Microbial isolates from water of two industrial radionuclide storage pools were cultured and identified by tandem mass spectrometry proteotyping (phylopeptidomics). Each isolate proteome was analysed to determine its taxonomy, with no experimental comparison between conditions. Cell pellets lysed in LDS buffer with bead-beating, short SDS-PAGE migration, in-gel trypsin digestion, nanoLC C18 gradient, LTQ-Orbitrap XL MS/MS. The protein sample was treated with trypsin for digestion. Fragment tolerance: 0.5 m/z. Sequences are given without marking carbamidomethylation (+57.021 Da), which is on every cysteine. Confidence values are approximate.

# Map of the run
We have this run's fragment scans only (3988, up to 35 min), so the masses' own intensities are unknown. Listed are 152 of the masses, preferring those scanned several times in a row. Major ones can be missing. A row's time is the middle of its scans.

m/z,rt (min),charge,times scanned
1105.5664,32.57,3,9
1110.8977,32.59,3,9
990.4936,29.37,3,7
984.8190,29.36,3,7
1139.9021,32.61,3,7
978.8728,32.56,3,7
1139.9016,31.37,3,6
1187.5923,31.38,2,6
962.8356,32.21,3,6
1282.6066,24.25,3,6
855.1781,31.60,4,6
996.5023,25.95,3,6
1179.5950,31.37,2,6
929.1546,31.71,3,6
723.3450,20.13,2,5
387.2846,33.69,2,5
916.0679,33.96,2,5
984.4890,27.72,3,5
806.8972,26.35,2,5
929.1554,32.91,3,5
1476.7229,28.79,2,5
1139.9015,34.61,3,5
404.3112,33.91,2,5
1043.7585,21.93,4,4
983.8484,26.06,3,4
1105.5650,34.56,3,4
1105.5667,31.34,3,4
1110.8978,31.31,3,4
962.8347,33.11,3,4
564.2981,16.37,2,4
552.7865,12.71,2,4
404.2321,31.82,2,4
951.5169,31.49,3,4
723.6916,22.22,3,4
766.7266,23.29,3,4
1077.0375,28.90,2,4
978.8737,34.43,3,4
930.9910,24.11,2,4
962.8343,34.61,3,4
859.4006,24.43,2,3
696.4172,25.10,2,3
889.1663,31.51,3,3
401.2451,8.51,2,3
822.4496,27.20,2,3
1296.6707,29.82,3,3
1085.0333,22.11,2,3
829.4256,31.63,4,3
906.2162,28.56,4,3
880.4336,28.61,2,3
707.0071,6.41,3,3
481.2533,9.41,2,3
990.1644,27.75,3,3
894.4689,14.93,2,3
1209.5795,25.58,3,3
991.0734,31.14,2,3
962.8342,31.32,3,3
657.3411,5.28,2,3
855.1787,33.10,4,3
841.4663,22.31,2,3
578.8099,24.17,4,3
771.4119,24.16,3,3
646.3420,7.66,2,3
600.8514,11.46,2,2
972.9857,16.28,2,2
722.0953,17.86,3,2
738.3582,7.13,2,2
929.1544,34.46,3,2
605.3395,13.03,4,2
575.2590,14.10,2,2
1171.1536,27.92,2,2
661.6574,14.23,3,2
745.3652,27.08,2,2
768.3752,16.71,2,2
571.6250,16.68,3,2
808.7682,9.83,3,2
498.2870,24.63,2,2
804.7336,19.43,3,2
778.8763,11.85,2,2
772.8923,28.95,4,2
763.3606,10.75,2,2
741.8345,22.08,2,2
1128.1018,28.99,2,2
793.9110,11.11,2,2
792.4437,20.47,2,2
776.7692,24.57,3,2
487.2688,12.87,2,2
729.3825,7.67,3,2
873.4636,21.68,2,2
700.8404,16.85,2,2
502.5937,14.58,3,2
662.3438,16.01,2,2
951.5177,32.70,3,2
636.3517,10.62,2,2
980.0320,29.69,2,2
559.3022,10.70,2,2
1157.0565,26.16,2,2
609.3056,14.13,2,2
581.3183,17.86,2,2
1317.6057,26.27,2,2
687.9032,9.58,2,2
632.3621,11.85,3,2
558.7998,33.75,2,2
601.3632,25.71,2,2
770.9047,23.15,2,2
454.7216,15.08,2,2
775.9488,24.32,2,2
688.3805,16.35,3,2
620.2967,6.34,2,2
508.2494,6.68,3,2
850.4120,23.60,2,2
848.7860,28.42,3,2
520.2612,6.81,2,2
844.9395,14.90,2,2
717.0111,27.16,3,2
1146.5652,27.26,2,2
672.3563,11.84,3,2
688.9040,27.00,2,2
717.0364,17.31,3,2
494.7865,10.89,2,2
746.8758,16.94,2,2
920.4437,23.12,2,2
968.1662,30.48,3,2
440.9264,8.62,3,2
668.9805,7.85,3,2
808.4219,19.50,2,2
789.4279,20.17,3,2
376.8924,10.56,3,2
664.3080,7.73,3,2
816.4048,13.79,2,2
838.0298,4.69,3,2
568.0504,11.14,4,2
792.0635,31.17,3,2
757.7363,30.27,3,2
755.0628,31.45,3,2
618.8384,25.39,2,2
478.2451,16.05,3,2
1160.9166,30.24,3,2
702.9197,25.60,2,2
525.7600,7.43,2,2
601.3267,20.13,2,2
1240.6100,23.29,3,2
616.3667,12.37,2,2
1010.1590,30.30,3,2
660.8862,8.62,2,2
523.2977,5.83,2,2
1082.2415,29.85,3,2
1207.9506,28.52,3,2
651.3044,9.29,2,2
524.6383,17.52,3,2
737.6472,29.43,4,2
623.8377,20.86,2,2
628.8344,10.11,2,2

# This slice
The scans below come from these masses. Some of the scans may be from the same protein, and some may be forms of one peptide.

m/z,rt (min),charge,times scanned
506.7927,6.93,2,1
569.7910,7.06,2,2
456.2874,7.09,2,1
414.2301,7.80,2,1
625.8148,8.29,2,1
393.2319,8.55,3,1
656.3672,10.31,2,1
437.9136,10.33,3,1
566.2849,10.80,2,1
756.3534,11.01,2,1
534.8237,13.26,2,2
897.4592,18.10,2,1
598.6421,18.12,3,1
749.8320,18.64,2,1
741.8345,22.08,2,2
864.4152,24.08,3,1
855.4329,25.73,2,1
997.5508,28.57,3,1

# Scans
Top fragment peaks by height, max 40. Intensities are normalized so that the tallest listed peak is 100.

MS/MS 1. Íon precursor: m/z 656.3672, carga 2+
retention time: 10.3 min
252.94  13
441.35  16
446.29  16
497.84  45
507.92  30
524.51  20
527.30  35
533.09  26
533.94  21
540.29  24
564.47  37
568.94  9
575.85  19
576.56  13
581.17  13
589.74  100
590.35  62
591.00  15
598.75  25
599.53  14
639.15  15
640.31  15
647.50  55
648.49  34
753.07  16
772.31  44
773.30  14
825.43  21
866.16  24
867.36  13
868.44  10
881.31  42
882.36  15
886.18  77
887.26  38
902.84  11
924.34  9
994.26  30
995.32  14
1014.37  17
Proposed peptide: ALIKNPNDKALD (prob. 0.99)
Source protein: Glutamate/aspartate ABC transporter substrate-binding protein (GJQ57_07470, A0A7X2HL34, Ralstonia pickettii)
Annotated peaks:
  446.29 y4
  772.31 y7
  886.18 y8
  1014.37 y9
  507.92 y9^2+
  564.47 y10^2+
  540.29 b5
  866.16 b8
  994.26 b9
  497.84 b9^2+
  589.74 b11^2+
  647.50 precursor-H2O^2+
  773.30 y7 isotope
  887.26 y8 isotope
  995.32 b9 isotope

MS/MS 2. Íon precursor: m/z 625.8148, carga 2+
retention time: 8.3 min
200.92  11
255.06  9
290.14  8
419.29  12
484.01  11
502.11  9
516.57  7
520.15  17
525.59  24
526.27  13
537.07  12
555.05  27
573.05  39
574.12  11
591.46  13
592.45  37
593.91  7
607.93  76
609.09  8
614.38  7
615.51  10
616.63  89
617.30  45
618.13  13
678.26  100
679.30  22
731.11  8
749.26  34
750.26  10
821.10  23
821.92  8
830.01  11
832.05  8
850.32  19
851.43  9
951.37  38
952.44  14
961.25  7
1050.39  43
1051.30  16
Proposed peptide: TVVTTAGTTEDR (prob. 0.99)
Source protein: Glutamate/aspartate ABC transporter substrate-binding protein (GJQ57_09375, A0A7X2HMX1, Ralstonia pickettii)
Annotated peaks:
  290.14 y2
  419.29 y3
  520.15 y4
  678.26 y6
  749.26 y7
  850.32 y8
  951.37 y9
  1050.39 y10
  525.59 y10^2+
  200.92 b2
  961.25 b10
  516.57 y10-H2O^2+
  502.11 y4-H2O or b5
  616.63 precursor-H2O^2+
  679.30 y6 isotope
  750.26 y7 isotope
  851.43 y8 isotope
  952.44 y9 isotope
  1051.30 y10 isotope

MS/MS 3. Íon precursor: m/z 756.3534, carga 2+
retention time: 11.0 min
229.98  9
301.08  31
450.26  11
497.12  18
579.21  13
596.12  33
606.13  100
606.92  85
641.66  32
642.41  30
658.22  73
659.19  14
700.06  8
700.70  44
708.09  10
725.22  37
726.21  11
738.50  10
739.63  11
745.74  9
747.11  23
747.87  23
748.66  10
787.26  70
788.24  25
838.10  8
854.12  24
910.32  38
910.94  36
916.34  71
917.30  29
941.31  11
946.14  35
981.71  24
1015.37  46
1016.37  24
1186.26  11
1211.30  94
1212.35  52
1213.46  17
Proposed peptide: NDAPVVEEPQEER (prob. 0.99)
Source protein: Small ribosomal subunit protein uS3 (rpsC, B2UEL3, Ralstonia pickettii)
Annotated peaks:
  658.22 y5
  787.26 y6
  916.34 y7
  1015.37 y8
  1211.30 y10
  606.13 y10^2+
  641.66 y11^2+
  229.98 b2
  301.08 b3
  497.12 b5
  596.12 b6
  725.22 b7
  579.21 b6-NH3
  747.11 precursor-H2O^2+
  659.19 y5 isotope
  726.21 b7 isotope
  788.24 y6 isotope
  917.30 y7 isotope
  1016.37 y8 isotope
  1212.35 y10 isotope

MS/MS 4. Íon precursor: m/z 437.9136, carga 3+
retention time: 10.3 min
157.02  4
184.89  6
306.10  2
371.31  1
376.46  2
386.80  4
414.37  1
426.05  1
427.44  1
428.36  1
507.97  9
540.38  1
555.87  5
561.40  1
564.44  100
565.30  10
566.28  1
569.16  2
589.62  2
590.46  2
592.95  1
Proposed peptide: ALIKNPNDKALD (prob. 0.99)
Source protein: Glutamate/aspartate ABC transporter substrate-binding protein (GJQ57_07470, A0A7X2HL34, Ralstonia pickettii)
Annotated peaks:
  386.80 y7^2+
  507.97 y9^2+
  564.44 y10^2+
  184.89 b2
  157.02 a2

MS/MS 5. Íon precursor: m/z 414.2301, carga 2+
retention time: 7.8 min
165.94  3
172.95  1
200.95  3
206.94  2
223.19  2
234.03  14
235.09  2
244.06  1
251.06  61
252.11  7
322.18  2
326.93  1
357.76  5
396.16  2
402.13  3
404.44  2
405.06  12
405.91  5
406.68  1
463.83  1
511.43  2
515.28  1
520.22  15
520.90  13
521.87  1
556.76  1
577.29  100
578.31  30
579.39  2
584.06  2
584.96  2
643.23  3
Proposed peptide: IHPTGFR (prob. 0.55)
Source protein: Small ribosomal subunit protein uS3 (rpsC, B2UEL3, Ralstonia pickettii), if the peptide is right
Annotated peaks:
  322.18 y2
  577.29 y5
  357.76 y6^2+
  251.06 b2
  234.03 b2-NH3
  223.19 a2
  405.06 precursor-H2O^2+
  578.31 y5 isotope

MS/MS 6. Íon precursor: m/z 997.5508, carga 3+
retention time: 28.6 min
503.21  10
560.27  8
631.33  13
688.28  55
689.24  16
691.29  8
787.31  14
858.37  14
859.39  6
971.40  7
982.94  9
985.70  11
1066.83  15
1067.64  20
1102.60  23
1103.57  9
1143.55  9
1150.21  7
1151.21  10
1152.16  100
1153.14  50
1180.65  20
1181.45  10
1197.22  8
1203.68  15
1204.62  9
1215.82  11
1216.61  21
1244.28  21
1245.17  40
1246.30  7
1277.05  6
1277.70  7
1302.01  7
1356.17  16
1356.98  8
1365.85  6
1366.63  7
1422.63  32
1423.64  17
Proposed peptide: LKVEQIPADVGAEITLDQVLAVGAGDQLK (prob. 0.90)
Source protein: Large ribosomal subunit protein bL21 (rplU, B2UCV5, Ralstonia pickettii)
Annotated peaks:
  503.21 y4
  560.27 y5
  631.33 y6
  688.28 y7
  787.31 y8
  858.37 y9
  971.40 y10
  1197.22 y24^2+
  1066.83 b20^2+
  1102.60 b21^2+
  1152.16 b22^2+
  1216.61 b24^2+
  1245.17 b25^2+
  1302.01 b26^2+
  1422.63 b28^2+
  1203.68 b12-H2O
  1143.55 b22-NH3^2+ or b22-H2O^2+
  1180.65 b23^2+ or y12-H2O
  689.24 y7 isotope
  859.39 y9 isotope

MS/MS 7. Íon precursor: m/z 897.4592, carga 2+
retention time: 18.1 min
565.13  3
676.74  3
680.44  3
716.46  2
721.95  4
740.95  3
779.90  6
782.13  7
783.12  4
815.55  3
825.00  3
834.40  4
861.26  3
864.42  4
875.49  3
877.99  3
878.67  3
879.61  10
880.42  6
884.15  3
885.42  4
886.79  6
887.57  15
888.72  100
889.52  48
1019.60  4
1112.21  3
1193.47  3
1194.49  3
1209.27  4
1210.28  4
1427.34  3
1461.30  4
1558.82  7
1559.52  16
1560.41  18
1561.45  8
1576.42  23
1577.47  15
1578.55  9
Proposed peptide: QLVMETEEFRVVDAK (prob. 0.90)
Source protein: Polyhydroxyalkanoate synthesis repressor PhaR (phaR, A0A1C0XKL6, Ralstonia pickettii)
Annotated peaks:
  834.40 y7
  1193.47 y10
  1461.30 b12
  1576.42 b13
  1559.52 b13-NH3
  1560.41 b13-NH3 isotope
  1577.47 b13 isotope

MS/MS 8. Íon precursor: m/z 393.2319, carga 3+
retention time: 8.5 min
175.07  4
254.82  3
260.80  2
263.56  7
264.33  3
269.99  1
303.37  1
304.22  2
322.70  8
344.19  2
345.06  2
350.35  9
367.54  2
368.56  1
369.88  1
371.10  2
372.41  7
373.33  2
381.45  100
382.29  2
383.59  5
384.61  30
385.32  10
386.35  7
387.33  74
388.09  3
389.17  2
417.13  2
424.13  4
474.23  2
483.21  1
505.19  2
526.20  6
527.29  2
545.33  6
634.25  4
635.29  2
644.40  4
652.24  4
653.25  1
Proposed peptide: EGRVPLHTLR (prob. 0.50)
Annotated peaks:
  175.07 y1
  526.20 y4
  350.35 y9^3+
  652.24 b6
  424.13 b4-H2O
  634.25 b6-H2O
  387.33 precursor-H2O^3+
  527.29 y4 isotope
  653.25 b6 isotope

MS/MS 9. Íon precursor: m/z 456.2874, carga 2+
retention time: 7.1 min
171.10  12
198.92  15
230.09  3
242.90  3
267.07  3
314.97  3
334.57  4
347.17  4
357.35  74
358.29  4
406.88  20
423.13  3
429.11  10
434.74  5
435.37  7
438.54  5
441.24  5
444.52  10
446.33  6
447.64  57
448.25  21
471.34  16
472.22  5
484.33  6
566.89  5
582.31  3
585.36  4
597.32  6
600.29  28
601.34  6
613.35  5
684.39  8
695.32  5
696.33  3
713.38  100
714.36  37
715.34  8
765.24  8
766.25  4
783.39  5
Proposed peptide: VVIERPAK (prob. 0.99)
Source protein: Small ribosomal subunit protein uS3 (rpsC, B2UEL3, Ralstonia pickettii)
Annotated peaks:
  471.34 y4
  600.29 y5
  713.38 y6
  357.35 y6^2+
  406.88 y7^2+
  198.92 b2
  441.24 b4
  597.32 b5
  582.31 y5-H2O
  695.32 y6-H2O
  423.13 b4-H2O
  171.10 a2
  447.64 precursor-H2O^2+
  448.25 precursor-NH3^2+
  472.22 y4 isotope
  601.34 y5 isotope
  714.36 y6 isotope

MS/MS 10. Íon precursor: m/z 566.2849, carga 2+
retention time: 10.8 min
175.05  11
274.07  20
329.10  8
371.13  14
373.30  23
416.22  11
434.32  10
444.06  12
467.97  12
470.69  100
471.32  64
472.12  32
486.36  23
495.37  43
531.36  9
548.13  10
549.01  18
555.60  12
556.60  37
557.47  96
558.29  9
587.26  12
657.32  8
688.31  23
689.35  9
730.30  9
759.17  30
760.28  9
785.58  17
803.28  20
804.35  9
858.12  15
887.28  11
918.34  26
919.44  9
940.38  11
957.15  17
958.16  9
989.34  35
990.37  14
Proposed peptide: AAADDTDVVVR (prob. 0.99)
Source protein: Toluene tolerance family protein (GJQ57_21660, A0A7X2HRB7, Ralstonia pickettii)
Annotated peaks:
  175.05 y1
  274.07 y2
  587.26 y5
  688.31 y6
  803.28 y7
  918.34 y8
  989.34 y9
  495.37 y9^2+
  329.10 b4
  444.06 b5
  759.17 b8
  858.12 b9
  557.47 precursor-H2O^2+
  689.35 y6 isotope
  760.28 b8 isotope
  804.35 y7 isotope
  919.44 y8 isotope
  990.37 y9 isotope

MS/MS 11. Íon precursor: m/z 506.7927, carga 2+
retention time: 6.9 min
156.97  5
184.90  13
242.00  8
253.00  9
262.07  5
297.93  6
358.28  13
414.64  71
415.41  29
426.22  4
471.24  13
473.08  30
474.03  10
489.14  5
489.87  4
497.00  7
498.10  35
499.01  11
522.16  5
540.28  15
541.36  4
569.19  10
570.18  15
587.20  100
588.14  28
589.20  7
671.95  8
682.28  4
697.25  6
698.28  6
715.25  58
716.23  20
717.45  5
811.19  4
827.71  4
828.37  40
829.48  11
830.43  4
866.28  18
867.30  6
Against scan 4, this peptide measures about 299.15 Da lighter. Shared peaks include scan 4's b2. Shifted by that mass, divided by the ion's charge: scan 4's y9^2+ to 358.28 (y6^2+ here), y10^2+ to 414.64 (y7^2+ here).
Proposed peptide: ALIKNPNDK (prob. 0.99)
Source protein: Glutamate/aspartate ABC transporter substrate-binding protein (GJQ57_07470, A0A7X2HL34, Ralstonia pickettii)
Annotated peaks:
  262.07 y2
  473.08 y4
  587.20 y5
  715.25 y6
  358.28 y6^2+
  828.37 y7
  414.64 y7^2+
  471.24 y8^2+
  184.90 b2
  426.22 b4
  540.28 b5
  866.28 b8
  569.19 y5-H2O
  570.18 y5-NH3
  697.25 y6-H2O
  522.16 b5-H2O
  156.97 a2
  498.10 precursor-H2O^2+
  474.03 y4 isotope
  541.36 b5 isotope
  588.14 y5 isotope
  716.23 y6 isotope
  829.48 y7 isotope
  867.30 b8 isotope

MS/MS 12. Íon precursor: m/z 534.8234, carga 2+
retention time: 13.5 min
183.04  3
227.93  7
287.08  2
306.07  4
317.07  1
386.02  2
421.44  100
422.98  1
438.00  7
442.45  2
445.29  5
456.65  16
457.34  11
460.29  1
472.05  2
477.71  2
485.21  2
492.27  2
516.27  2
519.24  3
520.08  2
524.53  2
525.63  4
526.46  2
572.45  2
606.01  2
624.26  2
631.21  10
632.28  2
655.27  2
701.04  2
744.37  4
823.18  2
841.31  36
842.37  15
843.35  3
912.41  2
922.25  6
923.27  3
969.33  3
Proposed peptide: VGAPLVSGAAVK (prob. 0.99)
Source protein: Large ribosomal subunit protein bL21 (rplU, B2UCV5, Ralstonia pickettii)
Annotated peaks:
  317.07 y3
  445.29 y5
  631.21 y7
  744.37 y8
  841.31 y9
  421.44 y9^2+
  456.65 y10^2+
  969.33 y11
  438.00 b5
  624.26 b7
  922.25 b11
  519.24 b6-H2O
  525.63 precursor-H2O^2+
  632.28 y7 isotope
  842.37 y9 isotope
  923.27 b11 isotope

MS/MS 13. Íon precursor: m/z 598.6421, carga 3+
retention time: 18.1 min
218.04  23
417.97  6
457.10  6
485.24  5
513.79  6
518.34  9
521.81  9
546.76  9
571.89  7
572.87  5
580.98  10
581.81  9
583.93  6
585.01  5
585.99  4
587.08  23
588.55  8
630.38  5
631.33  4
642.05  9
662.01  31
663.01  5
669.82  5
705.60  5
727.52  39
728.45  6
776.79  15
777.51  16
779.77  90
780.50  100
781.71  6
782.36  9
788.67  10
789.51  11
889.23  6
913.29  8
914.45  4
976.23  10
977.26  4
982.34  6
Proposed peptide: QLVMETEEFRVVDAK (prob. 0.90)
Source protein: Polyhydroxyalkanoate synthesis repressor PhaR (phaR, A0A1C0XKL6, Ralstonia pickettii)
Annotated peaks:
  218.04 y2
  417.97 y7^2+
  546.76 y9^2+
  662.01 y11^2+
  727.52 y12^2+
  776.79 y13^2+
  518.34 y13^3+
  788.67 b13^2+
  588.55 y10-H2O^2+
  779.77 b13-H2O^2+

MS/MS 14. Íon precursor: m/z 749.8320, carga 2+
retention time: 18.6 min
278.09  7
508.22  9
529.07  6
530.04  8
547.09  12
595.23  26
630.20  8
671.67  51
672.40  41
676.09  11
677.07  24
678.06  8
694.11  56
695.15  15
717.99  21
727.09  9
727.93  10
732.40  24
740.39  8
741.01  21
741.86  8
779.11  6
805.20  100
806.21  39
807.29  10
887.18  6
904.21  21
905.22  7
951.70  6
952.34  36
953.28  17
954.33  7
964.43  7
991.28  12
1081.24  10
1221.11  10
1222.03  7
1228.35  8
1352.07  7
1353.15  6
Proposed peptide: GVNM[Oxidation]EFPLSDDMK (prob. 0.99)
Source protein: Glutamate/aspartate ABC transporter substrate-binding protein (GJQ57_07470, A0A7X2HL34, Ralstonia pickettii)
Annotated peaks:
  278.09 y2
  508.22 y4
  595.23 y5
  805.20 y7
  952.34 y8
  1081.24 y9
  1228.35 y10
  671.67 y11^2+
  547.09 b5
  694.11 b6
  904.21 b8
  991.28 b9
  1221.11 b11
  529.07 b5-H2O
  530.04 b5-NH3
  676.09 b6-H2O
  677.07 b6-NH3
  887.18 b8-NH3
  741.01 precursor-H2O^2+
  678.06 b6-NH3 isotope
  695.15 b6 isotope
  806.21 y7 isotope
  905.22 b8 isotope
  953.28 y8 isotope
  1222.03 b11 isotope

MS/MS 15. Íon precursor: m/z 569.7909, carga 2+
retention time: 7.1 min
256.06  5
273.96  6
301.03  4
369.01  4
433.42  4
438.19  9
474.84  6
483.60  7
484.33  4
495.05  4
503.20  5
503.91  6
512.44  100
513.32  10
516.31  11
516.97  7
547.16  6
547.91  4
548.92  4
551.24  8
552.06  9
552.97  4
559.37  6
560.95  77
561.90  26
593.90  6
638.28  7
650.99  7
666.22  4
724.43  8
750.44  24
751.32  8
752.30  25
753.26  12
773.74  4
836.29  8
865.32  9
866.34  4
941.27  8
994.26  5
Proposed peptide: DGTINAEYKK (prob. 0.99)
Source protein: Glutamate/aspartate ABC transporter substrate-binding protein (GJQ57_07470, A0A7X2HL34, Ralstonia pickettii)
Annotated peaks:
  438.19 y3
  638.28 y5
  752.30 y6
  865.32 y7
  483.60 y8^2+
  512.44 y9^2+
  273.96 b3
  256.06 b3-H2O
  369.01 b4-H2O
  836.29 a8
  560.95 precursor-H2O^2+
  753.26 y6 isotope
  866.34 y7 isotope

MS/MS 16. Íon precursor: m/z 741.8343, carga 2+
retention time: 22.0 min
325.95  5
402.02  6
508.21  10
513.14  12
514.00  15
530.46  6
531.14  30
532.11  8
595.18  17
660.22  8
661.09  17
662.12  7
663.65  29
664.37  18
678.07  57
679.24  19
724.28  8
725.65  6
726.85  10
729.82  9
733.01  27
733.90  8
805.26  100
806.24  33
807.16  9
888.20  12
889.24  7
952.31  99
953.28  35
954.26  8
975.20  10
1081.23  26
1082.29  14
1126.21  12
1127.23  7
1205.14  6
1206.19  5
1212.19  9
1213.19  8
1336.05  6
Relative to scan 14, this peptide measures about 16.00 Da lighter. Shared peaks include scan 14's y4, y5, y7, y8 and y9. Moved by the same mass: scan 14's b5 to 531.14, b6 to 678.07, b8 to 888.20, b9 to 975.20, b11 to 1205.14.
Proposed peptide: GVNMEFPLSDDMK (prob. 0.99)
Source protein: Glutamate/aspartate ABC transporter substrate-binding protein (GJQ57_07470, A0A7X2HL34, Ralstonia pickettii)
Annotated peaks:
  508.21 y4
  595.18 y5
  805.26 y7
  952.31 y8
  1081.23 y9
  1212.19 y10
  663.65 y11^2+
  402.02 b4
  531.14 b5
  678.07 b6
  888.20 b8
  975.20 b9
  1205.14 b11
  513.14 b5-H2O
  514.00 b5-NH3
  660.22 b6-H2O
  661.09 b6-NH3
  733.01 precursor-H2O^2+
  532.11 b5 isotope
  662.12 b6-NH3 isotope
  679.24 b6 isotope
  806.24 y7 isotope
  889.24 b8 isotope
  953.28 y8 isotope
  1082.29 y9 isotope
  1206.19 b11 isotope
  1213.19 y10 isotope

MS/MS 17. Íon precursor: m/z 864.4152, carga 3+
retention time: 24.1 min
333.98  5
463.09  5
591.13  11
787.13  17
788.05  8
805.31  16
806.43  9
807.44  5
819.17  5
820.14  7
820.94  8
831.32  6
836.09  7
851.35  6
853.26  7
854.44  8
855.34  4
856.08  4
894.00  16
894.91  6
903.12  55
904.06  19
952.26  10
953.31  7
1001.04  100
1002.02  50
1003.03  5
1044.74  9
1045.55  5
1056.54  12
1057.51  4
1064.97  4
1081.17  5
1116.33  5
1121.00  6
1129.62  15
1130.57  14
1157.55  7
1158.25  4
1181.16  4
Against scan 16, the neutral mass is about 1108.57 Da heavier. Recurring here: that scan's y7, y8 and y9.
Proposed peptide: WFEQPVPPKGVNMEFPLSDDMK (prob. 0.90)
Source protein: Glutamate/aspartate ABC transporter substrate-binding protein (GJQ57_07470, A0A7X2HL34, Ralstonia pickettii)
Annotated peaks:
  805.31 y7
  952.26 y8
  1081.17 y9
  854.44 y15^2+
  903.12 y16^2+
  1001.04 y18^2+
  1064.97 y19^2+
  1129.62 y20^2+
  333.98 b2
  463.09 b3
  591.13 b4
  787.13 b6
  1157.55 b20^2+
  894.00 b15^2+ or y16-H2O^2+
  788.05 b6 isotope
  806.43 y7 isotope
  953.31 y8 isotope

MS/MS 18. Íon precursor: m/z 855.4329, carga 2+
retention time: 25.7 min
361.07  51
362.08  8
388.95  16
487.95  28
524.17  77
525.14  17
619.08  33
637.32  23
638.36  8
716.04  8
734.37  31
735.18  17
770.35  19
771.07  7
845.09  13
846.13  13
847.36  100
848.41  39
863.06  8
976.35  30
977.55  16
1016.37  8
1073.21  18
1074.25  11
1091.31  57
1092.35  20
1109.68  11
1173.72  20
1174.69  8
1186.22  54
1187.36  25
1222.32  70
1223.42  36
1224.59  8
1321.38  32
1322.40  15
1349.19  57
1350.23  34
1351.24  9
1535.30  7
Proposed peptide: AVAFVMDEPLLYGER (prob. 0.99)
Source protein: Glutamate/aspartate ABC transporter substrate-binding protein (GJQ57_09375, A0A7X2HMX1, Ralstonia pickettii)
Annotated peaks:
  361.07 y3
  524.17 y4
  637.32 y5
  847.36 y7
  976.35 y8
  1091.31 y9
  1222.32 y10
  1321.38 y11
  770.35 y13^2+
  388.95 b4
  487.95 b5
  619.08 b6
  863.06 b8
  1073.21 b10
  1186.22 b11
  1535.30 b14
  716.04 b7-H2O
  845.09 b8-H2O
  734.37 b7 or y12^2+
  362.08 y3 isotope
  525.14 y4 isotope
  638.36 y5 isotope
  848.41 y7 isotope
  1074.25 b10 isotope
  1092.35 y9 isotope
  1187.36 b11 isotope
  1223.42 y10 isotope
  1322.40 y11 isotope

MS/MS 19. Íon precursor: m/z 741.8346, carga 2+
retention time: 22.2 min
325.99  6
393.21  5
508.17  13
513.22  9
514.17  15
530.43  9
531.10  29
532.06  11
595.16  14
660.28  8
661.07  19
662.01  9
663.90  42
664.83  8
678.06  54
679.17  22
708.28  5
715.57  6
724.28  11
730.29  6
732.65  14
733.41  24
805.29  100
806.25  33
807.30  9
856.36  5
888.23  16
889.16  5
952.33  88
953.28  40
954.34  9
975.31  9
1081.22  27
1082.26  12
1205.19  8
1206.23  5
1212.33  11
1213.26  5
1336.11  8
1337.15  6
Same precursor as scan 16 and at about the same time. The peaks in common include that scan's b11, y4, y5, y7, y8, y9, y10 and y11^2+.
Proposed peptide: GVNMEFPLSDDMK (prob. 0.99)
Source protein: Glutamate/aspartate ABC transporter substrate-binding protein (GJQ57_07470, A0A7X2HL34, Ralstonia pickettii)
Annotated peaks:
  393.21 y3
  508.17 y4
  595.16 y5
  708.28 y6
  805.29 y7
  952.33 y8
  1081.22 y9
  1212.33 y10
  663.90 y11^2+
  531.10 b5
  678.06 b6
  888.23 b8
  975.31 b9
  1205.19 b11
  513.22 b5-H2O
  514.17 b5-NH3
  660.28 b6-H2O
  661.07 b6-NH3
  732.65 precursor-H2O^2+
  532.06 b5 isotope
  662.01 b6-NH3 isotope
  679.17 b6 isotope
  806.25 y7 isotope
  889.16 b8 isotope
  953.28 y8 isotope
  1082.26 y9 isotope
  1206.23 b11 isotope
  1213.26 y10 isotope

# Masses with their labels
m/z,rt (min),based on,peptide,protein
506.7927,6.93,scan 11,ALIKNPNDK,Glutamate/aspartate ABC transporter substrate-binding protein (A0A7X2HL34)
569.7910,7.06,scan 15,DGTINAEYKK,Glutamate/aspartate ABC transporter substrate-binding protein (A0A7X2HL34)
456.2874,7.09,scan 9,VVIERPAK,rpsC
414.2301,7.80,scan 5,IHPTGFR (uncertain),"rpsC, if the peptide is right"
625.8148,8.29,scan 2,TVVTTAGTTEDR,Glutamate/aspartate ABC transporter substrate-binding protein (A0A7X2HMX1)
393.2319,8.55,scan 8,EGRVPLHTLR (uncertain),-
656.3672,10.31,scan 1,ALIKNPNDKALD,Glutamate/aspartate ABC transporter substrate-binding protein (A0A7X2HL34)
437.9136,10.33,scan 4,ALIKNPNDKALD,Glutamate/aspartate ABC transporter substrate-binding protein (A0A7X2HL34)
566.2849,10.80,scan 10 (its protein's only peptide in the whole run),AAADDTDVVVR,Toluene tolerance family protein (A0A7X2HRB7) (rests on one peptide)
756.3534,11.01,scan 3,NDAPVVEEPQEER,rpsC
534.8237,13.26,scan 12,VGAPLVSGAAVK,rplU
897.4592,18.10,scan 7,QLVMETEEFRVVDAK,phaR
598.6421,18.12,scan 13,QLVMETEEFRVVDAK,phaR
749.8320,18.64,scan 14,GVNM[Oxidation]EFPLSDDMK,Glutamate/aspartate ABC transporter substrate-binding protein (A0A7X2HL34)
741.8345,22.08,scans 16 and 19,GVNMEFPLSDDMK,Glutamate/aspartate ABC transporter substrate-binding protein (A0A7X2HL34)
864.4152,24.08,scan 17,WFEQPVPPKGVNMEFPLSDDMK,Glutamate/aspartate ABC transporter substrate-binding protein (A0A7X2HL34)
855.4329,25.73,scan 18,AVAFVMDEPLLYGER,Glutamate/aspartate ABC transporter substrate-binding protein (A0A7X2HMX1)
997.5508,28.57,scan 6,LKVEQIPADVGAEITLDQVLAVGAGDQLK,rplU

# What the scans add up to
- Scans 1, 4, 11, 14, 15, 16, 17 and 19: 5 peptides of Glutamate/aspartate ABC transporter substrate-binding protein (GJQ57_07470, A0A7X2HL34, Ralstonia pickettii). These scans cover residues 259-302 of its 302 residues.
- Scans 2 and 18: 2 peptides of Glutamate/aspartate ABC transporter substrate-binding protein (GJQ57_09375, A0A7X2HMX1, Ralstonia pickettii). These scans cover residues 158-169 and 204-218 of its 307 residues.
- Scans 3 and 9: 2 peptides of Small ribosomal subunit protein uS3 (rpsC, B2UEL3, Ralstonia pickettii). These scans cover residues 55-62 and 211-223 of its 262 residues. Scan 5 may belong here too.
- Scans 6 and 12: 2 peptides of Large ribosomal subunit protein bL21 (rplU, B2UCV5, Ralstonia pickettii). These scans cover residues 20-60 of its 103 residues.